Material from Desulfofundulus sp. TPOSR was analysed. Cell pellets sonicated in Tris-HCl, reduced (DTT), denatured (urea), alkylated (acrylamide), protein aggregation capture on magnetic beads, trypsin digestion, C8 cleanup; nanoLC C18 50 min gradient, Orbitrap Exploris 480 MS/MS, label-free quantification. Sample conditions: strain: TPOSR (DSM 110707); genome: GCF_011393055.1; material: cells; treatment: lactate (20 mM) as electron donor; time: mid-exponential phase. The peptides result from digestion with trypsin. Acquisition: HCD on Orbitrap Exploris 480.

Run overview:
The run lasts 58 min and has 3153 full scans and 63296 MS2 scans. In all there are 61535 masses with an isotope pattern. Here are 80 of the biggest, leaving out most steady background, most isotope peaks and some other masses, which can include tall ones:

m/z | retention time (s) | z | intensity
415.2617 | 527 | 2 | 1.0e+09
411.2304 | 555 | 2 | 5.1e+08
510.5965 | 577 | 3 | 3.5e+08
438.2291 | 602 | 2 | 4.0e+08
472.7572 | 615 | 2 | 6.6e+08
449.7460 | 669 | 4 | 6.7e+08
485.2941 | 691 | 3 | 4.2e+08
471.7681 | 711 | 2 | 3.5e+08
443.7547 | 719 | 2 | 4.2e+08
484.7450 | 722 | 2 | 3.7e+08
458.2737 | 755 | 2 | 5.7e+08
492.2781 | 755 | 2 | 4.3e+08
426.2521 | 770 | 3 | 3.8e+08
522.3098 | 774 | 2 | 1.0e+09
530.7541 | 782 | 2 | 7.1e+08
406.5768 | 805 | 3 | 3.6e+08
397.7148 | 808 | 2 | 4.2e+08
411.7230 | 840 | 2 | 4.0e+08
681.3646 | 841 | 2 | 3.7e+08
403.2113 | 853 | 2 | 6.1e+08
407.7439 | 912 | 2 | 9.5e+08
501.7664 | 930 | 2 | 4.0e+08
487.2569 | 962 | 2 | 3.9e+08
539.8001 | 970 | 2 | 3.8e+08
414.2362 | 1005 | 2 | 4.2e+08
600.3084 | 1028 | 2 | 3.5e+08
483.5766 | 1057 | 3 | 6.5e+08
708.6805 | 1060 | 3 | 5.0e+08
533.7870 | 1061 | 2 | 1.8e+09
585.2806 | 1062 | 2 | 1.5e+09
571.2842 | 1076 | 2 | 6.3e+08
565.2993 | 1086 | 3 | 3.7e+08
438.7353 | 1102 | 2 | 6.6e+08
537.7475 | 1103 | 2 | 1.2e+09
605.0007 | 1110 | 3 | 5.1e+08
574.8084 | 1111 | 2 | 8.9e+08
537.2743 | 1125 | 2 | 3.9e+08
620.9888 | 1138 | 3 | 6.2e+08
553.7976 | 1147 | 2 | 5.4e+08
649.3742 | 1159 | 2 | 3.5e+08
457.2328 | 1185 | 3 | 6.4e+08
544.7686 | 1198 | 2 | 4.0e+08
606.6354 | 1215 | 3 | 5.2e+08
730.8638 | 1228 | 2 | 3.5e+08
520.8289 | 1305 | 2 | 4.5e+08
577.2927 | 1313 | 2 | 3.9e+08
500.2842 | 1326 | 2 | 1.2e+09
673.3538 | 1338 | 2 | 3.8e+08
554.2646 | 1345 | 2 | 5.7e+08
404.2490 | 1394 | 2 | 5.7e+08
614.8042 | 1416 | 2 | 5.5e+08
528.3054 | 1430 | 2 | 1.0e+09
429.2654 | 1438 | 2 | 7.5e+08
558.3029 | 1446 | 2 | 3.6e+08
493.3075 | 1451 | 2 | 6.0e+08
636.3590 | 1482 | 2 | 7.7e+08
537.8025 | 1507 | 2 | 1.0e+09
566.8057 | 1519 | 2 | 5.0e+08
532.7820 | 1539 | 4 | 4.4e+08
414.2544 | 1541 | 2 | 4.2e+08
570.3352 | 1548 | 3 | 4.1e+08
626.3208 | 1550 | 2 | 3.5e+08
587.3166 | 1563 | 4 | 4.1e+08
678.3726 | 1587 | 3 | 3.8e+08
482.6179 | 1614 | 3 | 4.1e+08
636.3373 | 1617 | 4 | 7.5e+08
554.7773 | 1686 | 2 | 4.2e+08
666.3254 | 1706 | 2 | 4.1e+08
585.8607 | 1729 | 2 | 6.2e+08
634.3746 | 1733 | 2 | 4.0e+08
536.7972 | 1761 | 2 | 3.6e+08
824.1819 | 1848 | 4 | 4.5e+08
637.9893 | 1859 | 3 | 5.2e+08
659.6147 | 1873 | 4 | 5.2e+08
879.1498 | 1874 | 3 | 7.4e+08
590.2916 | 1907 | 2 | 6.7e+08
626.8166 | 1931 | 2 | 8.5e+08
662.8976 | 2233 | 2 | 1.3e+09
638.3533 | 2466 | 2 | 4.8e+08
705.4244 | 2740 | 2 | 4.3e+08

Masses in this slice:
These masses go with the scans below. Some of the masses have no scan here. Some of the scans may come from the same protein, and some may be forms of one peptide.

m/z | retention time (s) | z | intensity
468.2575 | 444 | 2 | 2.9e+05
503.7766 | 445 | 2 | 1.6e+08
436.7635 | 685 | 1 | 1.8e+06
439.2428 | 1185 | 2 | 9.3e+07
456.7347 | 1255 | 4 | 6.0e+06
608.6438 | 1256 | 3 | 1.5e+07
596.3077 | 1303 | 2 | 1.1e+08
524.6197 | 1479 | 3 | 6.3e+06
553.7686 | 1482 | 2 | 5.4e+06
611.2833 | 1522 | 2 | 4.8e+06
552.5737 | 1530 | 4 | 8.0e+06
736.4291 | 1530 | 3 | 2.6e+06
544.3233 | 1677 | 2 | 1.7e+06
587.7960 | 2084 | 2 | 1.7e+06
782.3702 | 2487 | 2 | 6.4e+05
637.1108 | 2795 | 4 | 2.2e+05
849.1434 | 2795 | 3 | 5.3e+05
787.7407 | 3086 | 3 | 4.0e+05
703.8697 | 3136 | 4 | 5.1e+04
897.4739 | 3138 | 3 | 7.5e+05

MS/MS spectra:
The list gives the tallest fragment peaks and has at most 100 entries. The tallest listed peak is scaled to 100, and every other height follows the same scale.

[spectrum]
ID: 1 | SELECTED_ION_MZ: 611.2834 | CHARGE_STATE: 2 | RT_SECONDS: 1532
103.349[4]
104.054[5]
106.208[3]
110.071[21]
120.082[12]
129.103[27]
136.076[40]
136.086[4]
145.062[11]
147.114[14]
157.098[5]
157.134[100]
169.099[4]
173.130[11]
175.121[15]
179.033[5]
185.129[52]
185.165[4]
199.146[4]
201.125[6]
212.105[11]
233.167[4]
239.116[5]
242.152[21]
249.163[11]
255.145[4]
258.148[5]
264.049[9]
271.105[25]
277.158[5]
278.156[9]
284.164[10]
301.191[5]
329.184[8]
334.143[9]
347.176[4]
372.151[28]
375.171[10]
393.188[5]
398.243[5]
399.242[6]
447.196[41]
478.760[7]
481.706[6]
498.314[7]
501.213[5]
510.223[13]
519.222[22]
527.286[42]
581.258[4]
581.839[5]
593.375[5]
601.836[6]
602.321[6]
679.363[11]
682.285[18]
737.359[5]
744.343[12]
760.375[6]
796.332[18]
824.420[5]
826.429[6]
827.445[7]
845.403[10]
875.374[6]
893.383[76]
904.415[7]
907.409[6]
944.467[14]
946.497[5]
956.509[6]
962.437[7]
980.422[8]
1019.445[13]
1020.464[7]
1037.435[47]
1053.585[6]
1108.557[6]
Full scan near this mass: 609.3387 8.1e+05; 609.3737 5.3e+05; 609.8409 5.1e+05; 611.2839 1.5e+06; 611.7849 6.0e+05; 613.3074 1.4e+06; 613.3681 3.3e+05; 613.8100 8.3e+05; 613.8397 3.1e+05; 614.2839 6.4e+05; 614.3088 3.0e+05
Fragment assignments:
mz,ion
271.105,y2 +HD
372.151,y3 +T
519.222,y4 +F
682.285,y5 +Y
796.332,y6 +N
893.383,y7 +P
447.196,y7^2
980.422,y8 +S
1037.435,y9 +G
185.129,b2 +AL
242.152,b3 +G
329.184,b4 +S
501.213,y4-18
875.374,y7-18
481.706,y8-18^2
510.223,y9-18^2
157.134,a2
301.191,a4
145.062,GS internal
212.105,PN internal
239.116,TH internal
258.148,LGS internal
375.171,PNY internal
110.071,imm(H)
120.082,imm(F)
136.076,imm(Y)
Assignment: ALGSPNYFTHD 0.99
Source protein: Thiosulfate reductase / polysulfide reductase chain A (SAMN02745219_00144, A0A1M6AHT1, Desulfofundulus thermosubterraneus)

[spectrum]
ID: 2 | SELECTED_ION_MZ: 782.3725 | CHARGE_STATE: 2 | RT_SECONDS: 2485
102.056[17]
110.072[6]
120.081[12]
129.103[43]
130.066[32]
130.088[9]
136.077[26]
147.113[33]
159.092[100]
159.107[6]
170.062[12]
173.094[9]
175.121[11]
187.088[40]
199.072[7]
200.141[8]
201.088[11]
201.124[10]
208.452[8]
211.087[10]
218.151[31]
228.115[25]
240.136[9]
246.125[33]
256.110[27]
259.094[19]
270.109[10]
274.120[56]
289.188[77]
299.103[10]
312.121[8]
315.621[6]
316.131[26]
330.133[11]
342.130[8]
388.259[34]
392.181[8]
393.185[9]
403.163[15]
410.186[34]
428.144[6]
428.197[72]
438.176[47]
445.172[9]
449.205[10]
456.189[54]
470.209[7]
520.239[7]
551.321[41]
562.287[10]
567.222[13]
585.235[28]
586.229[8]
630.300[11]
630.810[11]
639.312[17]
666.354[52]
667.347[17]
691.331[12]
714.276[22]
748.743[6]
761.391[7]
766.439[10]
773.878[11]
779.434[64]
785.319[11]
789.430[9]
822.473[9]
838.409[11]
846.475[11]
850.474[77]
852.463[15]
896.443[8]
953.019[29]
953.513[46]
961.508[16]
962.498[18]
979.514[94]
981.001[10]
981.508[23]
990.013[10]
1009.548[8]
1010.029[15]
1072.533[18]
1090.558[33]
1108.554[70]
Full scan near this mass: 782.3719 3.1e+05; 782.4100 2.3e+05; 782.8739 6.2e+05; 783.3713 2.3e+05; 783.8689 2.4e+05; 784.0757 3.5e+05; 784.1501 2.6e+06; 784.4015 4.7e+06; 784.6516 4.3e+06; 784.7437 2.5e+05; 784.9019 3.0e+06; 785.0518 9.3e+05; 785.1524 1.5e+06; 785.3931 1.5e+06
Fragment assignments:
mz,ion
147.113,y1 +K
218.151,y2 +A
289.188,y3 +A
388.259,y4 +V
551.321,y5 +Y
666.354,y6 +D
779.434,y7 +L
850.474,y8 +A
979.514,y9 +E
1108.554,y10 +E
201.088,b2 +EA
270.109,b3 +S[Dehydrated]
456.189,b4 +W
585.235,b5 +E
714.276,b6 +E
785.319,b7 +A
129.103,y1-18
130.088,y1-17
200.141,y2-18
201.124,y2-17
961.508,y9-18
962.498,y9-17
1090.558,y10-18
639.312,y11-17^2
438.176,b4-18
567.222,b5-18
102.056,a1
173.094,a2
428.197,a4
228.115,S[Dehydrated]W-28 internal
256.110,S[Dehydrated]W internal
259.094,EE internal
312.121,EEA-18 internal
316.131,WE internal
330.133,EEA internal
392.181,LDY internal
445.172,WEE internal
449.205,DYVA internal
136.077,imm(Y)
159.092,imm(W)
Assignment: EAS[Dehydrated]WEEALDYVAAK 0.50; alternatively EASWE[Dehydrated]EALDYVAAK 0.20; alternatively E[Dehydrated]ASWEEALDYVAAK 0.10
The peaks do not settle the modification site.
Source protein: Thiosulfate reductase / polysulfide reductase chain A (SAMN02745219_00144, A0A1M6AHT1, Desulfofundulus thermosubterraneus)

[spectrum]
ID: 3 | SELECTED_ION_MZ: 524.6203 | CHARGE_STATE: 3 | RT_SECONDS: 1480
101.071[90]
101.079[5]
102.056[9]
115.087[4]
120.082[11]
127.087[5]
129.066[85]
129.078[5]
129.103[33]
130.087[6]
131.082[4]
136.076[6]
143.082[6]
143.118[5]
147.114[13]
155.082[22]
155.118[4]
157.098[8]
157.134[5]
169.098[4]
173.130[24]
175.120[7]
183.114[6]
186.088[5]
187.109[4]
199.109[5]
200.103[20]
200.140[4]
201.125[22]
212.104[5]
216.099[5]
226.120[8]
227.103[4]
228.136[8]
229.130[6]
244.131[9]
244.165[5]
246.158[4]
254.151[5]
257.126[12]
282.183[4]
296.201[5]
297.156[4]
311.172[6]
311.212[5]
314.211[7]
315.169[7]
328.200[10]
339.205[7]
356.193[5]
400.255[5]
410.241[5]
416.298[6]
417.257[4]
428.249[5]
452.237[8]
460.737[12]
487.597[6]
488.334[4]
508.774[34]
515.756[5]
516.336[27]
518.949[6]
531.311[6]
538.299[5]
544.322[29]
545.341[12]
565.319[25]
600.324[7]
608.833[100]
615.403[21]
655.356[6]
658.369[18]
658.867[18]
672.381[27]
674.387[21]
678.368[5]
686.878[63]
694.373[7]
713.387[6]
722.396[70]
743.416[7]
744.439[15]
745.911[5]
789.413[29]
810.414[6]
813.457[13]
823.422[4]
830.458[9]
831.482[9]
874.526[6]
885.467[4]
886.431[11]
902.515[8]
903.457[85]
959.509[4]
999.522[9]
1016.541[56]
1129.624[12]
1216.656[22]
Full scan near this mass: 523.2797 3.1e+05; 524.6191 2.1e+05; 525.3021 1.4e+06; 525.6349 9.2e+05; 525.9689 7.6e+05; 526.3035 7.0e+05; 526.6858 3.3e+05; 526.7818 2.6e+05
Fragment assignments:
mz,ion
147.114,y1 +K
416.298,y3 +RL
545.341,y4 +E
674.387,y5 +E
789.413,y6 +D
903.457,y7 +N
452.237,y7^2
1016.541,y8 +L
508.774,y8^2
1129.624,y9 +L
565.319,y9^2
1216.656,y10 +S
608.833,y10^2
658.369,y11^2 +V
686.878,y12^2 +G
722.396,y13^2 +A
129.066,b2 +GA
200.103,b3 +A
257.126,b4 +G
356.193,b5 +V
129.103,y1-18
130.087,y1-17
200.140,y3-17^2
886.431,y7-17
999.522,y8-17
600.324,y10-17^2
678.368,y12-17^2
713.387,y13-18^2
538.299,b7-18
101.071,a2
229.130,a4
328.200,a5
518.949,parent-17^3
115.087,AA-28 internal
143.082,AA internal
157.098,GV internal
169.098,VS-18 internal
173.130,SL-28 internal
183.114,SL-18 internal
187.109,VS internal
201.125,SL internal
226.120,GVS-18 internal
228.136,LN internal
244.131,GVS internal
296.201,SLL-18 internal
314.211,SLL internal
315.169,AGVS internal
428.249,SLLN internal
102.056,imm(E)
658.867,y11^2 M+1
Assignment: GAAGVSLLNDEERLK 0.99
Source protein: Thiosulfate reductase / polysulfide reductase chain A (SAMN02745219_00144, A0A1M6AHT1, Desulfofundulus thermosubterraneus)

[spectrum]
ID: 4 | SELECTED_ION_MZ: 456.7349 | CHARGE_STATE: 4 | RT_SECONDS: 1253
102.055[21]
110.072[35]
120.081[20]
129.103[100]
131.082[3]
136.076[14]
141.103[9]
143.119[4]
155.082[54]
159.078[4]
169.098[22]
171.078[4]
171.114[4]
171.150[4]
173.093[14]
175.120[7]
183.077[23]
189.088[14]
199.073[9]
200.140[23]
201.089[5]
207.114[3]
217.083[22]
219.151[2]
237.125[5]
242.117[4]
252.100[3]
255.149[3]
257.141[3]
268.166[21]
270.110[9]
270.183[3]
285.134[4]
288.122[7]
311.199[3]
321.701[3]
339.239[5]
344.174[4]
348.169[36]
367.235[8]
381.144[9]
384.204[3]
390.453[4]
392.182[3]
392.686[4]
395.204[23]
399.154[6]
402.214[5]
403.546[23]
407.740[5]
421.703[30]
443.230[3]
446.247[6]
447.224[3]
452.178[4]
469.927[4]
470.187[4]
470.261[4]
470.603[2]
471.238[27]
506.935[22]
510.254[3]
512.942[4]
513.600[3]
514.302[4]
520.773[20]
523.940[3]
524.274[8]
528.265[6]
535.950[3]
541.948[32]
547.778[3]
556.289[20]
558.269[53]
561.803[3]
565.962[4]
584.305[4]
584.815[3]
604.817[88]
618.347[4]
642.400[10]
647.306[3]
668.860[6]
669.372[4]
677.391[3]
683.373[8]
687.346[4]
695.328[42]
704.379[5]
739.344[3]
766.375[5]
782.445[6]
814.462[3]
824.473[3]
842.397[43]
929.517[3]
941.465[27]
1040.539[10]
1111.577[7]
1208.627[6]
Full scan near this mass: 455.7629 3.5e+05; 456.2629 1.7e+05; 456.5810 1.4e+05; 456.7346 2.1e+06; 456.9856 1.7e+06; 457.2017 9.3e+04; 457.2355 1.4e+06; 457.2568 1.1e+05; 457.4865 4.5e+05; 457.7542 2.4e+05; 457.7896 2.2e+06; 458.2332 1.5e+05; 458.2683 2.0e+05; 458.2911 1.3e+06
Fragment assignments:
mz,ion
175.120,y1 +R
395.204,y3 +GY
558.269,y4 +Y
695.328,y5 +H
348.169,y5^2
842.397,y6 +F
421.703,y6^2
941.465,y7 +V
471.238,y7^2
1040.539,y8 +V
520.773,y8^2
1111.577,y9 +A
556.289,y9^2
1208.627,y10 +P
604.817,y10^2
403.546,y10^3
668.860,y11^2 +K
446.247,y11^3
704.379,y12^2 +A
469.927,y12^3
512.942,y13^3 +E
541.948,y14^3 +S
201.089,b2 +EA
288.122,b3 +S
547.778,y9-17^2
183.077,b2-18
270.110,b3-18
399.154,b4-18
470.187,b5-18
766.375,b8-18
102.055,a1
173.093,a2
131.082,AS-28 internal
141.103,PA-28 internal
143.119,AV-28 internal
159.078,AS internal
169.098,PA internal
171.114,AV internal
189.088,SE-28 internal
199.073,SE-18 internal
200.140,AK internal
217.083,SE internal
257.141,FH-28 internal
268.166,PAV internal
270.183,AVV internal
285.134,FH internal
367.235,PAVV internal
384.204,VFH internal
514.302,PAVVF internal
110.072,imm(H)
120.081,imm(F)
136.076,imm(Y)
470.261,y12^3 M+1
Assignment: EASEAKPAVVFHYGYR 0.99
Source protein: Thiosulfate reductase / polysulfide reductase chain A (SAMN02745219_00144, A0A1M6AHT1, Desulfofundulus thermosubterraneus)

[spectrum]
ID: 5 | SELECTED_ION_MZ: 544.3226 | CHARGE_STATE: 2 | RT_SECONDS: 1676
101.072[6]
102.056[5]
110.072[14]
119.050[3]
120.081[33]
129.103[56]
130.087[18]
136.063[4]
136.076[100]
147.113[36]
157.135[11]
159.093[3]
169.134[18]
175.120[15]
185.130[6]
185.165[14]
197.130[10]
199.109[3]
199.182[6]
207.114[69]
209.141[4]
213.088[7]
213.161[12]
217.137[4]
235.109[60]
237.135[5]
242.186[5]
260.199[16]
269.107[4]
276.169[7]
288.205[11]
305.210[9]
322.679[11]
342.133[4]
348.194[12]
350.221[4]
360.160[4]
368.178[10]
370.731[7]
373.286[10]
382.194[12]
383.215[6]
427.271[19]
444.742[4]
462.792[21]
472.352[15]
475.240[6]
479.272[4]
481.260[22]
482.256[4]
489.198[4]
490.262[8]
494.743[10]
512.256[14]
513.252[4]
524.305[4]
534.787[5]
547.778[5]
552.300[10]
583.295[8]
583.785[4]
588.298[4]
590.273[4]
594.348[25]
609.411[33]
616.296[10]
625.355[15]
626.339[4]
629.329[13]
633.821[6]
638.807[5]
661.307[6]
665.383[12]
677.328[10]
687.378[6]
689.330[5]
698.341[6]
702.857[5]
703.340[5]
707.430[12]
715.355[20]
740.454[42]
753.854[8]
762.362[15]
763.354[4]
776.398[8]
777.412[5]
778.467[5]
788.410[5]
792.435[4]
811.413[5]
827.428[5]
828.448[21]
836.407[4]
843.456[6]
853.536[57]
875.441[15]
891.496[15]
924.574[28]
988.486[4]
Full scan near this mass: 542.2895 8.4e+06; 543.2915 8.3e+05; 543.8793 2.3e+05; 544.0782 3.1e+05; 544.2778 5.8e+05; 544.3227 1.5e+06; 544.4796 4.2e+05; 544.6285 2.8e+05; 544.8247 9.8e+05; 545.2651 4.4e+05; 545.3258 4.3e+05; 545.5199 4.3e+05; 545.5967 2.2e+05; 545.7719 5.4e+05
Fragment assignments:
mz,ion
147.113,y1 +K
260.199,y2 +L
373.286,y3 +I
472.352,y4 +V
609.411,y5 +H
305.210,y5^2
740.454,y6 +M
370.731,y6^2
853.536,y7 +L
427.271,y7^2
924.574,y8 +A
462.792,y8^2
235.109,b2 +YA
348.194,b3 +L
616.296,b5 +MH
715.355,b6 +V
828.448,b7 +I
129.103,y1-18
130.087,y1-17
242.186,y2-18
207.114,a2
588.298,a5
157.135,AL-28 internal
185.130,AL internal
185.165,VI-28 internal
209.141,HV-28 internal
213.161,VI internal
237.135,HV internal
269.107,MH internal
350.221,HVI internal
368.178,MHV internal
382.194,LMH internal
481.260,LMHV internal
110.072,imm(H)
136.076,imm(Y)
Assignment: YALMHVILK 0.99
Source protein: Thiosulfate reductase / polysulfide reductase chain A (SAMN02745219_00144, A0A1M6AHT1, Desulfofundulus thermosubterraneus)

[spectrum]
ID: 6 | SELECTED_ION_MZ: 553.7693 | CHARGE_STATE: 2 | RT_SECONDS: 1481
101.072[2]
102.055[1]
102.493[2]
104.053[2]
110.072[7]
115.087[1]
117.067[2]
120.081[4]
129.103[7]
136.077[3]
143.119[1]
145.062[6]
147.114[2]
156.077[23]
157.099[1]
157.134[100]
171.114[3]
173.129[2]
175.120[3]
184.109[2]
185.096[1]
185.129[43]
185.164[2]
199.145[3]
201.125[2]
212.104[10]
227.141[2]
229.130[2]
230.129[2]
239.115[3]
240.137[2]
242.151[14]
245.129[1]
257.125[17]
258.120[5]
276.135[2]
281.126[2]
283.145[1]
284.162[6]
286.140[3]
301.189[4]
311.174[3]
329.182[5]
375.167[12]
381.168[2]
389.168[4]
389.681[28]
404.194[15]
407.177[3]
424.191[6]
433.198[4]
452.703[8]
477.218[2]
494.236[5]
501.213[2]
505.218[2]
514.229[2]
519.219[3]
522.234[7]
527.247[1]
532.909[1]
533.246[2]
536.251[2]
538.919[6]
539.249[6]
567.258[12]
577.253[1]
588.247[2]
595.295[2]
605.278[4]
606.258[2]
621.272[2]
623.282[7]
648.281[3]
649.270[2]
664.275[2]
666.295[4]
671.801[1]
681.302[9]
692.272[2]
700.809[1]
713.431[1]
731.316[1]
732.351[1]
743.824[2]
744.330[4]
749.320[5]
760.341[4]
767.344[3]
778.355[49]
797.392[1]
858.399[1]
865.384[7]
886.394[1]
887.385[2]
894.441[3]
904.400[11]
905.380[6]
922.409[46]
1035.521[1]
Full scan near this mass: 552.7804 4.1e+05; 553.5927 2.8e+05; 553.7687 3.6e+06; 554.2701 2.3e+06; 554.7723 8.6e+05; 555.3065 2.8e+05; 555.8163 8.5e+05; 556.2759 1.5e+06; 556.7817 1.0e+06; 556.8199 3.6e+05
Relative to scan 1, this peptide measures about 115.03 Da lighter. Recurring here: scan 1's b2, b3 and b4. Moved by the same mass: that scan's y2 to 156.077 (y1 here), y3 to 257.125 (y2 here), y4 to 404.194 (y3 here), y5 to 567.258 (y4 here), y6 to 681.302 (y5 here).
Fragment assignments:
mz,ion
156.077,y1 +H
257.125,y2 +T
404.194,y3 +F
567.258,y4 +Y
681.302,y5 +N
778.355,y6 +P
389.681,y6^2
865.384,y7 +S
433.198,y7^2
922.409,y8 +G
185.129,b2 +AL
242.151,b3 +G
329.182,b4 +S
239.115,y2-18
664.275,y5-17
760.341,y6-18
381.168,y6-17^2
424.191,y7-18^2
904.400,y8-18
905.380,y8-17
452.703,y8-18^2
311.174,b4-18
157.134,a2
301.189,a4
117.067,GS-28 internal
143.119,LG-28 internal
145.062,GS internal
171.114,LG internal
184.109,PN-28 internal
212.104,PN internal
375.167,PNY internal
522.234,PNYF internal
623.282,PNYFT internal
110.072,imm(H)
120.081,imm(F)
136.077,imm(Y)
Assignment: ALGSPNYFTH 0.99
Source protein: Thiosulfate reductase / polysulfide reductase chain A (SAMN02745219_00144, A0A1M6AHT1, Desulfofundulus thermosubterraneus)

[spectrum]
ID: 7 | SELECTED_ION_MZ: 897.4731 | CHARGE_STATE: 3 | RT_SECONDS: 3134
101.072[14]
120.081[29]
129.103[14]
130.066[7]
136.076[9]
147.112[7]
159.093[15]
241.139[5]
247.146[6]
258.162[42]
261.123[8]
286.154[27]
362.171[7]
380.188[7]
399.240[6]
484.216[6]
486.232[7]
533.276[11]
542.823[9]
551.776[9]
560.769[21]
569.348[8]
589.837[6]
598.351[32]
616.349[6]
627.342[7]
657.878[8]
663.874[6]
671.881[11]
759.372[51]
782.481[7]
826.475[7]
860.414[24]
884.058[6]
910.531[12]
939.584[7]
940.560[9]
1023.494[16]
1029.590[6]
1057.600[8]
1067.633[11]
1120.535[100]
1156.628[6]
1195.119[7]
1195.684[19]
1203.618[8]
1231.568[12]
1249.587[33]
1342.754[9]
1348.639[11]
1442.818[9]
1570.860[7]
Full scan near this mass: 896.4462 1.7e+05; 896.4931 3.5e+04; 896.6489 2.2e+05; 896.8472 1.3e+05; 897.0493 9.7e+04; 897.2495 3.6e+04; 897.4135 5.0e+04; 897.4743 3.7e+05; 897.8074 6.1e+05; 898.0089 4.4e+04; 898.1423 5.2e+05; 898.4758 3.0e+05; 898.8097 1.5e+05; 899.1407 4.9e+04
Fragment assignments:
mz,ion
147.112,y1 +K
533.276,y4 +WAE
759.372,y6 +PE
380.188,y6^2
860.414,y7 +T
1023.494,y8 +Y
1120.535,y9 +P
560.769,y9^2
1249.587,y10 +E
1348.639,y11 +V
286.154,b2 +WV
399.240,b3 +L
569.348,b5 +GL
826.475,b7 +KE
939.584,b8 +L
1067.633,b9 +Q
1195.684,b10 +Q
598.351,b10^2
1342.754,b11 +F
671.881,b11^2
1570.860,b13 +VE
129.103,y1-18
130.066,y2-17^2
1231.568,y10-18
589.837,b10-17^2
258.162,a2
247.146,FV internal
261.123,PY internal
362.171,PYT internal
101.072,imm(Q)
120.081,imm(F)
136.076,imm(Y)
159.093,imm(W)
Assignment: WVLGLKELQQFVEPYTPEWAEK 0.99
Source protein: Thiosulfate reductase / polysulfide reductase chain A (SAMN02745219_00144, A0A1M6AHT1, Desulfofundulus thermosubterraneus)

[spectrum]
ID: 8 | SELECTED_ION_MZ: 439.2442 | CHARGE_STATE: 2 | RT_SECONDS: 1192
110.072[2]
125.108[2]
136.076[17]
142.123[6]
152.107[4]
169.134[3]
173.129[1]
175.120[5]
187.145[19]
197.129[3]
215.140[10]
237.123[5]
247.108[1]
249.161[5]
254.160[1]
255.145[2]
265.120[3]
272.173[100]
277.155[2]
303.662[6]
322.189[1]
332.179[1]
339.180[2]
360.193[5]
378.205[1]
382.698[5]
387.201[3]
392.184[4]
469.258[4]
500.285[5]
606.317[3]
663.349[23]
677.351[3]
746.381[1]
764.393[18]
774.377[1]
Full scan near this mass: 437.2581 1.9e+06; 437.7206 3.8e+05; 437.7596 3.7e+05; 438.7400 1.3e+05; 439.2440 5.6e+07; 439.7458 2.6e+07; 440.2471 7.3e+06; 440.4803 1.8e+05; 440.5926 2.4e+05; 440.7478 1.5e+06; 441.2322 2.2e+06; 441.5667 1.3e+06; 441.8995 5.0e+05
Fragment assignments:
mz,ion
175.120,y1 +R
272.173,y2 +P
387.201,y3 +D
500.285,y4 +I
663.349,y5 +Y
332.179,y5^2
764.393,y6 +T
215.140,b2 +LT
378.205,b3 +Y
606.317,b5 +ID
254.160,y2-18
255.145,y2-17
746.381,y6-18
197.129,b2-18
360.193,b3-18
187.145,a2
237.123,TY-28 internal
247.108,TY-18 internal
249.161,YI-28 internal
265.120,TY internal
277.155,YI internal
392.184,YID internal
136.076,imm(Y)
Assignment: LTYIDPR 0.99
Source protein: Thiosulfate reductase / polysulfide reductase chain A (SAMN02745219_00144, A0A1M6AHT1, Desulfofundulus thermosubterraneus)

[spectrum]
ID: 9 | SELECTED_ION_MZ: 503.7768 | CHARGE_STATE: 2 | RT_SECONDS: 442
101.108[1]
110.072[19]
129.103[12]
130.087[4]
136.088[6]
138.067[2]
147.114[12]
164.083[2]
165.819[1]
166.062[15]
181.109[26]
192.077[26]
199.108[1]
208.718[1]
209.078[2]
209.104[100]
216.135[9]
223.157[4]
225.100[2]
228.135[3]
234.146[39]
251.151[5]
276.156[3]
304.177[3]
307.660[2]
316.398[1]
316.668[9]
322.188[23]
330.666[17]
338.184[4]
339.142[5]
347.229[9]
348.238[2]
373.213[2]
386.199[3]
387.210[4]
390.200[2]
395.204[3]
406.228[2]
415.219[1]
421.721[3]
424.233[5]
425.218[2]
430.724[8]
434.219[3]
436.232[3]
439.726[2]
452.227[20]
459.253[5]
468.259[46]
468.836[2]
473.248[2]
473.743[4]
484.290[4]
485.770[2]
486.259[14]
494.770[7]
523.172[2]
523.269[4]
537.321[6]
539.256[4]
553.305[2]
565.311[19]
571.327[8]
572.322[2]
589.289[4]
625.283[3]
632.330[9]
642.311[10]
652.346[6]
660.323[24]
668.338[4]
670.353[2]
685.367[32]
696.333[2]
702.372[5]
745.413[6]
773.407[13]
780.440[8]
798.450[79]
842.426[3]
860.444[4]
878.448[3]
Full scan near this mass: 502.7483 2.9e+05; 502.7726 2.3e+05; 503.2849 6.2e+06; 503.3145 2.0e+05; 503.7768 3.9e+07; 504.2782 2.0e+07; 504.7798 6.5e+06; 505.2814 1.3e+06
Fragment assignments:
mz,ion
147.114,y1 +K
234.146,y2 +S
347.229,y3 +I
484.290,y4 +H
571.327,y5 +S
685.367,y6 +N
798.450,y7 +L
468.259,y8^2 +H
209.104,b2 +AH
322.188,b3 +L
436.232,b4 +N
523.269,b5 +S
660.323,b6 +H
330.666,b6^2
773.407,b7 +I
387.210,b7^2
860.444,b8 +S
430.724,b8^2
129.103,y1-18
130.087,y1-17
216.135,y2-18
668.338,y6-17
780.440,y7-18
459.253,y8-18^2
304.177,b3-18
642.311,b6-18
842.426,b8-18
421.721,b8-18^2
181.109,a2
632.330,a6
745.413,a7
494.770,parent-18^2
223.157,HL-28 internal
225.100,SH internal
228.135,LN internal
251.151,HL internal
338.184,SHI internal
339.142,NSH internal
425.218,SHIS internal
452.227,HLNS internal
101.108,imm(K)
110.072,imm(H)
Assignment: AHLNSHISK 0.99
Source protein: Thiosulfate reductase / polysulfide reductase chain A (SAMN02745219_00144, A0A1M6AHT1, Desulfofundulus thermosubterraneus)

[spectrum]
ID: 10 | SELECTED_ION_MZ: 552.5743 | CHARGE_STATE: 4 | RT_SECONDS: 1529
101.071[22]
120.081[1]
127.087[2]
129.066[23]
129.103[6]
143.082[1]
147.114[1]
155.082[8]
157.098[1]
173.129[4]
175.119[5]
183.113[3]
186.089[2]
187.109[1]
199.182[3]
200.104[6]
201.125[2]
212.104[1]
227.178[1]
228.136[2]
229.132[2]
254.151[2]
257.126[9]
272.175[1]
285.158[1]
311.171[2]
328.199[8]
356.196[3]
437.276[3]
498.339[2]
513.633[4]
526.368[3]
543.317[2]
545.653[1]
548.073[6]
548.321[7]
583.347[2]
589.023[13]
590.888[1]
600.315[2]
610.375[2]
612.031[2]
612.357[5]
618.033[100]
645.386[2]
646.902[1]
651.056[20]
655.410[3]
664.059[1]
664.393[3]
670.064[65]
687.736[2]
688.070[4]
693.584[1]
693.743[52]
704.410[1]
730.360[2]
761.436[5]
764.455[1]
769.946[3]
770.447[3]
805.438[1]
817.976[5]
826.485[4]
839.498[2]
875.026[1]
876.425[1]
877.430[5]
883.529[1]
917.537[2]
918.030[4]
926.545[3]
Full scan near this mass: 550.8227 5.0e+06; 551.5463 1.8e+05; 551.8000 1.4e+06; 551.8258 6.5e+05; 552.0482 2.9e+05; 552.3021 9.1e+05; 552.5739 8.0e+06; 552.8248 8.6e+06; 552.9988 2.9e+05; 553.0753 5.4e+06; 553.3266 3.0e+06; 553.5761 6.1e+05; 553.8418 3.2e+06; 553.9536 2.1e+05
Relative to scan 3, this peptide measures about 635.43 Da heavier. The peaks in common include scan 3's b2, b3, b4 and b5. Shifted by that mass, divided by the ion's charge: that scan's y7^2 to 769.946 (y12^2 here), y8^2 to 826.485 (y13^2 here), y10^2 to 926.545 (y15^2 here).
Fragment assignments:
mz,ion
175.119,y1 +R
498.339,y4 +PLI
526.368,y8^2
590.888,y9^2 +E
655.410,y10^2 +E
437.276,y10^3
769.946,y12^2 +ND
513.633,y12^3
826.485,y13^2 +L
589.023,y14^3 +L
926.545,y15^2 +S
618.033,y15^3
651.056,y16^3 +V
670.064,y17^3 +G
693.743,y18^3 +A
129.066,b2 +GA
200.104,b3 +A
257.126,b4 +G
356.196,b5 +V
646.902,y10-17^2
704.410,y11-17^2
761.436,y12-17^2
817.976,y13-17^2
917.537,y15-18^2
918.030,y15-17^2
101.071,a2
229.132,a4
328.199,a5
548.073,parent-18^4
548.321,parent-17^4
129.103,GV-28 internal
143.082,AA internal
157.098,GV internal
173.129,SL-28 internal
183.113,SL-18 internal
187.109,VS internal
199.182,LL-28 internal
201.125,SL internal
227.178,LL internal
228.136,LN internal
770.447,y12^2 M+1
Assignment: GAAGVSLLNDEERLKRPLIR 0.99
Source protein: Thiosulfate reductase / polysulfide reductase chain A (SAMN02745219_00144, A0A1M6AHT1, Desulfofundulus thermosubterraneus)

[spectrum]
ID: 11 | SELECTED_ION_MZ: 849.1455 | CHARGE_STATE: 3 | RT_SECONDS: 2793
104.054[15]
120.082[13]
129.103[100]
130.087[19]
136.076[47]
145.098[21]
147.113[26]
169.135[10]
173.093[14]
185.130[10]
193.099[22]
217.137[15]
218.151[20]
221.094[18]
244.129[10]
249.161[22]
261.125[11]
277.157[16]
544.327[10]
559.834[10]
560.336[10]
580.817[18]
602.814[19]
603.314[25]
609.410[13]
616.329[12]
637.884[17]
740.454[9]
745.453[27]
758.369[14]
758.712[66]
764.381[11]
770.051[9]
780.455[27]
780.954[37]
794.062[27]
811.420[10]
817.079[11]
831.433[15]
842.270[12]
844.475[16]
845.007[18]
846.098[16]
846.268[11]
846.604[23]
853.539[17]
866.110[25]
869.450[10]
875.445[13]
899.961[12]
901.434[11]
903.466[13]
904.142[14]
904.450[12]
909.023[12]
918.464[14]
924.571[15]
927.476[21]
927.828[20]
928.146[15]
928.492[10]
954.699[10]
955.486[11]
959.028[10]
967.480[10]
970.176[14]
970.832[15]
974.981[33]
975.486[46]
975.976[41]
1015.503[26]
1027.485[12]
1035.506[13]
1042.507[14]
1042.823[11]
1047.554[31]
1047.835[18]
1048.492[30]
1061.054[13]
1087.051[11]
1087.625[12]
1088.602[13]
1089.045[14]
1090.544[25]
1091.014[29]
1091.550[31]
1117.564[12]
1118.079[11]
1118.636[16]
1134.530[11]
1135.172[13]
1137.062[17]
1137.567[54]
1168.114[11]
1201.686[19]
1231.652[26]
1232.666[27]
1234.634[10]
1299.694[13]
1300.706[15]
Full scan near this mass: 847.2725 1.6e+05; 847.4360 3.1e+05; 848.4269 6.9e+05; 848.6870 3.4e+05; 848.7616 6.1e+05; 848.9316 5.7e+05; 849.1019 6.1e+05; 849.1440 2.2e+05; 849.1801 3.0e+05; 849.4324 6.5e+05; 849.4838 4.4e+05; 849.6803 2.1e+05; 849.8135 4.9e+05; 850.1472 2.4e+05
Compared with scan 5, the neutral mass is about 1457.78 Da heavier. The peaks in common include that scan's y1, y5, y6, y7 and y8.
Fragment assignments:
mz,ion
147.113,y1 +K
609.410,y5
740.454,y6 +M
853.539,y7 +L
924.571,y8 +A
1087.625,y9 +Y
544.327,y9^2
1201.686,y10 +N
277.157,b2 +YL
580.817,b10^2
1231.652,b11 +A
616.329,b11^2
811.420,b14^2 +LNY
1087.051,b19^2
129.103,y1-18
130.087,y1-17
249.161,a2
104.054,imm(M)
136.076,imm(Y)
1232.666,b11 M+1
Assignment: YLMIRPGTDLALNYALMHVILK 0.99
Source protein: Thiosulfate reductase / polysulfide reductase chain A (SAMN02745219_00144, A0A1M6AHT1, Desulfofundulus thermosubterraneus)

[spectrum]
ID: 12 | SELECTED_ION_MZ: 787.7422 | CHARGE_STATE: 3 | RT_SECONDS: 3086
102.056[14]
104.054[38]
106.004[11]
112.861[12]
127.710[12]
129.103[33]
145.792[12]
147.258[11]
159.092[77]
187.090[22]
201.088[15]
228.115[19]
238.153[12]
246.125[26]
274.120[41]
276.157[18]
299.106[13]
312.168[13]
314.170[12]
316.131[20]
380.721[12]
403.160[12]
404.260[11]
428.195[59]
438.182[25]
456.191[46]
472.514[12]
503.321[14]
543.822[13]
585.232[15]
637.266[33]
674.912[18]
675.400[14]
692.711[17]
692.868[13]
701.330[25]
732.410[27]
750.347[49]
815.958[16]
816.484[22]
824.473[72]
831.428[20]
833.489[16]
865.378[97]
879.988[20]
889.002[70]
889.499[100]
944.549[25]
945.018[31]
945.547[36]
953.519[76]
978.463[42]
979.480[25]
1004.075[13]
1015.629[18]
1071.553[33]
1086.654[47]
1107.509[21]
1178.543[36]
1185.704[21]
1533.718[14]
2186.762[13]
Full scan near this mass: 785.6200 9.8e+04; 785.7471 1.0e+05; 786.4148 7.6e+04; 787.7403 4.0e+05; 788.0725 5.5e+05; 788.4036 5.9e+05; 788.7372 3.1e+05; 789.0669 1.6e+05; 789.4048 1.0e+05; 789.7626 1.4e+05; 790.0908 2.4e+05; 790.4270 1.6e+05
Fragment assignments:
mz,ion
276.157,y2 +EK
503.321,y4 +VK
816.484,y7 +LAE
1015.629,y9 +AK
1086.654,y10 +A
543.822,y10^2
1185.704,y11 +V
732.410,y13^2 +DY
824.473,y15^2 +AL
889.002,y16^2 +E
953.519,y17^2 +E
201.088,b2 +EA
456.191,b4 +S[Dehydrated]W
585.232,b5 +E
979.480,b18^2
129.103,y1-18
815.958,y15-17^2
879.988,y16-18^2
438.182,b4-18
102.056,a1
428.195,a4
314.170,EAL internal
159.092,imm(W)
889.499,y16^2 M+1
Assignment: EAS[Dehydrated]WEEALDYVAAKLAEVKEK 0.80
Source protein: Thiosulfate reductase / polysulfide reductase chain A (SAMN02745219_00144, A0A1M6AHT1, Desulfofundulus thermosubterraneus), if the peptide is right

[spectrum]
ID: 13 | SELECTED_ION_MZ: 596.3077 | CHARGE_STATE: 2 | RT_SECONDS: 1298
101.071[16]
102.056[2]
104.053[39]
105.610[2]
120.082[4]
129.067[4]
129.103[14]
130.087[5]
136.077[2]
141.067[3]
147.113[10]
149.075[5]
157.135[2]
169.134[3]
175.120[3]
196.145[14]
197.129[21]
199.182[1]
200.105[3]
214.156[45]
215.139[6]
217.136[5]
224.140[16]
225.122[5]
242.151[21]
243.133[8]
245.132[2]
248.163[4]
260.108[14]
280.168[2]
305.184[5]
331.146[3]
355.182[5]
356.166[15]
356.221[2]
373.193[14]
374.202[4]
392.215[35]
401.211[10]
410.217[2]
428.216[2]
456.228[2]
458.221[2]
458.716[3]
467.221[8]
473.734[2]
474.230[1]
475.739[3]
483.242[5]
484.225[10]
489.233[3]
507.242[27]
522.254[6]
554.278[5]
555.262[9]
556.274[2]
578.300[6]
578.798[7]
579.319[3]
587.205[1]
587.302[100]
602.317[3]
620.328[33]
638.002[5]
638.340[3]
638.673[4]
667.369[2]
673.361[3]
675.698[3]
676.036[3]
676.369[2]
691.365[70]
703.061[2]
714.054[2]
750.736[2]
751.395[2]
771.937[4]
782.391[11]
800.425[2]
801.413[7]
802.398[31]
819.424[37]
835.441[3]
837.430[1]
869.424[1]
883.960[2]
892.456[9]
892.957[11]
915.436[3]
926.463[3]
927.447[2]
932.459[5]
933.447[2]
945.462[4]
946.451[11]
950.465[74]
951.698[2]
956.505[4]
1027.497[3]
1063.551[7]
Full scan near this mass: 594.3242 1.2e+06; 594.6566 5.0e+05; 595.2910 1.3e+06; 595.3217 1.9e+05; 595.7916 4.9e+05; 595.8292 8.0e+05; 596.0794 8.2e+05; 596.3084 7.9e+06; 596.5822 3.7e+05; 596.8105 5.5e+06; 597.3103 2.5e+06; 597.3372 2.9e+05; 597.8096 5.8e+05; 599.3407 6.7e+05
Fragment assignments:
mz,ion
147.113,y1 +K
248.163,y2 +T
305.184,y3 +G
392.215,y4 +S
507.242,y5 +D
620.328,y6 +L
691.365,y7 +A
819.424,y8 +Q
410.217,y8^2
950.465,y9 +M
475.739,y9^2
1063.551,y10 +L
242.151,b2 +QL
373.193,b3 +M
129.103,y1-18
130.087,y1-17
374.202,y4-18
489.233,y5-18
602.317,y6-18
673.361,y7-18
801.413,y8-18
802.398,y8-17
401.211,y8-18^2
932.459,y9-18
933.447,y9-17
467.221,y9-17^2
224.140,b2-18
225.122,b2-17
355.182,b3-18
356.166,b3-17
483.242,b4-18
484.225,b4-17
554.278,b5-18
555.262,b5-17
667.369,b6-18
782.391,b7-18
869.424,b8-18
1027.497,b10-18
101.071,a1
214.156,a2
587.302,parent-18^2
200.105,QA internal
245.132,LM internal
260.108,MQ internal
331.146,MQA internal
428.216,QALD internal
104.053,imm(M)
Assignment: QLMQALDSGTK 0.99
Source protein: Thiosulfate reductase / polysulfide reductase chain A (SAMN02745219_00144, A0A1M6AHT1, Desulfofundulus thermosubterraneus)

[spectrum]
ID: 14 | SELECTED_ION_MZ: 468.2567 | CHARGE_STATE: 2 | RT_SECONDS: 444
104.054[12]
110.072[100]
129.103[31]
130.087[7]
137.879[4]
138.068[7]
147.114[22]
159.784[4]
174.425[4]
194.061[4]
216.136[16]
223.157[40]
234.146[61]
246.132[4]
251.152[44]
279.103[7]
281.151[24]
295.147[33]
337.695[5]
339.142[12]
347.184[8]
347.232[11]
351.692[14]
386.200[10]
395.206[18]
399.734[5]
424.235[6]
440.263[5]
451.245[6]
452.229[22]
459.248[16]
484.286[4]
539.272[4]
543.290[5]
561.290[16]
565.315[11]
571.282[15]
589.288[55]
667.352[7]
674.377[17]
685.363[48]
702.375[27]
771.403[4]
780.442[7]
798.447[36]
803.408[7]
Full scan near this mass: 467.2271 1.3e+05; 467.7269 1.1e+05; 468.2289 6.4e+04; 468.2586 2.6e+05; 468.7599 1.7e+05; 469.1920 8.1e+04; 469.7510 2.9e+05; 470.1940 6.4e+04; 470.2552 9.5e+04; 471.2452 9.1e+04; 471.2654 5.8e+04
Relative to scan 9, the neutral mass is about 71.04 Da lighter. The two peak together, so the shorter may have broken off the longer in the ion source. The peaks in common include that scan's y1, y2, y3, y4, y6 and y7. Shifted by that mass, divided by the ion's charge: scan 9's b3 to 251.152 (b2 here), b5 to 452.229 (b4 here), b6 to 589.288 (b5 here), b6^2 to 295.147 (b5^2 here), b7 to 702.375 (b6 here).
Fragment assignments:
mz,ion
147.114,y1 +K
234.146,y2 +S
347.232,y3 +I
484.286,y4 +H
685.363,y6 +NS
798.447,y7 +L
399.734,y7^2
251.152,b2 +HL
452.229,b4 +NS
589.288,b5 +H
295.147,b5^2
702.375,b6 +I
351.692,b6^2
395.206,b7^2 +S
129.103,y1-18
130.087,y1-17
216.136,y2-18
667.352,y6-18
780.442,y7-18
347.184,b3-18
571.282,b5-18
771.403,b7-18
386.200,b7-18^2
223.157,a2
424.235,a4
561.290,a5
674.377,a6
459.248,parent-18^2
339.142,NSH internal
110.072,imm(H)
Assignment: HLNSHISK 0.99
Source protein: Thiosulfate reductase / polysulfide reductase chain A (SAMN02745219_00144, A0A1M6AHT1, Desulfofundulus thermosubterraneus)

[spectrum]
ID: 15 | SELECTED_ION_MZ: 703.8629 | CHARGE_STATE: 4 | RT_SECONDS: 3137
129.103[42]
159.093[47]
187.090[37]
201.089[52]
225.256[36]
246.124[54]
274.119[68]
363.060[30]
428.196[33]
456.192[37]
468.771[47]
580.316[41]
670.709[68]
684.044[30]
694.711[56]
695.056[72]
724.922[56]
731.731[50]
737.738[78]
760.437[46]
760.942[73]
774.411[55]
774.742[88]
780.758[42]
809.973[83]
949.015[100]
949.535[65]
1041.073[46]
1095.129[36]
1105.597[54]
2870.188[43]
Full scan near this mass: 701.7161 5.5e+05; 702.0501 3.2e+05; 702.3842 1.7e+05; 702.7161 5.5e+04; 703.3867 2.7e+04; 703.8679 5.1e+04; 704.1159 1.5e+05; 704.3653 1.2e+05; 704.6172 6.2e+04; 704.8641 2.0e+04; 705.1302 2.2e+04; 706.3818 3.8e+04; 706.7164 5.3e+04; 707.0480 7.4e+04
Fragment assignments:
mz,ion
580.316,y5
468.771,y8^2 +VKE
724.922,y13^2
760.437,y14^2 +A
809.973,y15^2 +V
949.015,y17^2 +DY
670.709,y18^3 +L
1041.073,y19^2 +A
1105.597,y20^2 +E
201.089,b2 +EA
456.192,b4-18
246.124,SW-28 internal
274.119,SW internal
159.093,imm(W)
760.942,y14^2 M+1
Assignment: EASWEEALDYVAAKLAEVKEKYGGR 0.90
Source protein: Thiosulfate reductase / polysulfide reductase chain A (SAMN02745219_00144, A0A1M6AHT1, Desulfofundulus thermosubterraneus)

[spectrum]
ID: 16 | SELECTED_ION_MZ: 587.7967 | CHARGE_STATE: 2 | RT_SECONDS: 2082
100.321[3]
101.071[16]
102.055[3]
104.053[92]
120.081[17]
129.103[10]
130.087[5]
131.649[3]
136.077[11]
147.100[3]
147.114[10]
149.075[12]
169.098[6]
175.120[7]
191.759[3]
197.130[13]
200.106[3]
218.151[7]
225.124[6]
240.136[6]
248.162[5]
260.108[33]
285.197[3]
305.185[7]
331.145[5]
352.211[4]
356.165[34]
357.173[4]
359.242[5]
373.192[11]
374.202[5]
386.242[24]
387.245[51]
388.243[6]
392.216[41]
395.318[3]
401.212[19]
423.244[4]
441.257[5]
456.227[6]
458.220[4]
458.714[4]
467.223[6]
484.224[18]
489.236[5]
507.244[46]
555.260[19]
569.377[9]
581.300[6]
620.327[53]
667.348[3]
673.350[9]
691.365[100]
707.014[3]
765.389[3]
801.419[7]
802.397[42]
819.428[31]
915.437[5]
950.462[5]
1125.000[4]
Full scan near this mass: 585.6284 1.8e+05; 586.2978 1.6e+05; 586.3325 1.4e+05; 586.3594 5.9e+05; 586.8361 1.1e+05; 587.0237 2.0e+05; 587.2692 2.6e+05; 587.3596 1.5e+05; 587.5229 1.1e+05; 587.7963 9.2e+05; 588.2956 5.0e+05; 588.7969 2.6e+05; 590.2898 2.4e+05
Compared with scan 13, the neutral mass is about 17.02 Da lighter. Shared peaks include that scan's y2, y3, y4, y5, y6, y7, y8 and y9. Moved by the same mass: that scan's b2 to 225.124, b3 to 356.165.
Fragment assignments:
mz,ion
147.114,y1 +K
248.162,y2 +T
305.185,y3 +G
392.216,y4 +S
507.244,y5 +D
620.327,y6 +L
691.365,y7 +A
819.428,y8 +Q
950.462,y9 +M
225.124,b2 +[Gln->pyro-Glu]-QL
356.165,b3 +M
484.224,b4 +Q
555.260,b5 +A
129.103,y1-18
130.087,y1-17
374.202,y4-18
489.236,y5-18
673.350,y7-18
801.419,y8-18
802.397,y8-17
401.212,y8-18^2
467.223,y9-17^2
197.130,a2
456.227,a4
200.106,QA internal
260.108,MQ internal
331.145,MQA internal
373.192,LMQ internal
101.071,imm(Q)
104.053,imm(M)
Assignment: [Gln->pyro-Glu]-QLMQALDSGTK 0.99
Source protein: Thiosulfate reductase / polysulfide reductase chain A (SAMN02745219_00144, A0A1M6AHT1, Desulfofundulus thermosubterraneus)

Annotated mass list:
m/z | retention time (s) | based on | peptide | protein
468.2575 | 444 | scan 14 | HLNSHISK | Thiosulfate reductase / polysulfide reductase chain A (A0A1M6AHT1)
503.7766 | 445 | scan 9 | AHLNSHISK | Thiosulfate reductase / polysulfide reductase chain A (A0A1M6AHT1)
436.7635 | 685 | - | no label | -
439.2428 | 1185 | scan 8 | LTYIDPR | Thiosulfate reductase / polysulfide reductase chain A (A0A1M6AHT1)
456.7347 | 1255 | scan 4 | EASEAKPAVVFHYGYR | Thiosulfate reductase / polysulfide reductase chain A (A0A1M6AHT1)
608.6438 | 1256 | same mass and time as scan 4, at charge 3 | EASEAKPAVVFHYGYR | Thiosulfate reductase / polysulfide reductase chain A (A0A1M6AHT1)
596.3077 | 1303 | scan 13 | QLMQALDSGTK | Thiosulfate reductase / polysulfide reductase chain A (A0A1M6AHT1)
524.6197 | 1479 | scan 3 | GAAGVSLLNDEERLK | Thiosulfate reductase / polysulfide reductase chain A (A0A1M6AHT1)
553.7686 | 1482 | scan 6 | ALGSPNYFTH | Thiosulfate reductase / polysulfide reductase chain A (A0A1M6AHT1)
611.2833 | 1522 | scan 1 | ALGSPNYFTHD | Thiosulfate reductase / polysulfide reductase chain A (A0A1M6AHT1)
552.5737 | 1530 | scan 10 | GAAGVSLLNDEERLKRPLIR | Thiosulfate reductase / polysulfide reductase chain A (A0A1M6AHT1)
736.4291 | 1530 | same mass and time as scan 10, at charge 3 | GAAGVSLLNDEERLKRPLIR | Thiosulfate reductase / polysulfide reductase chain A (A0A1M6AHT1)
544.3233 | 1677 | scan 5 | YALMHVILK | Thiosulfate reductase / polysulfide reductase chain A (A0A1M6AHT1)
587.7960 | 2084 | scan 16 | [Gln->pyro-Glu]-QLMQALDSGTK | Thiosulfate reductase / polysulfide reductase chain A (A0A1M6AHT1)
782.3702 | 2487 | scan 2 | EAS[Dehydrated]WEEALDYVAAK (site uncertain) | Thiosulfate reductase / polysulfide reductase chain A (A0A1M6AHT1)
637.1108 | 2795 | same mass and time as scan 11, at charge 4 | YLMIRPGTDLALNYALMHVILK | Thiosulfate reductase / polysulfide reductase chain A (A0A1M6AHT1)
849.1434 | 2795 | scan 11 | YLMIRPGTDLALNYALMHVILK | Thiosulfate reductase / polysulfide reductase chain A (A0A1M6AHT1)
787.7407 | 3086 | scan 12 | EAS[Dehydrated]WEEALDYVAAKLAEVKEK (uncertain) | Thiosulfate reductase / polysulfide reductase chain A (A0A1M6AHT1), if the peptide is right
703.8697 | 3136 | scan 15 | EASWEEALDYVAAKLAEVKEKYGGR | Thiosulfate reductase / polysulfide reductase chain A (A0A1M6AHT1)
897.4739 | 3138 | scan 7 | WVLGLKELQQFVEPYTPEWAEK | Thiosulfate reductase / polysulfide reductase chain A (A0A1M6AHT1)

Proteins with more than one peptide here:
- Scans 1, 2, 3, 4, 5, 6, 7, 8, 9, 10, 11, 13, 14, 15 and 16: 14 peptides of Thiosulfate reductase / polysulfide reductase chain A (SAMN02745219_00144, A0A1M6AHT1, Desulfofundulus thermosubterraneus). These scans cover residues 46-65, 76-100, 108-116, 121-131, 181-198, 209-230, 242-263 and 278-293 of its 694 residues. Scan 12 may belong here too.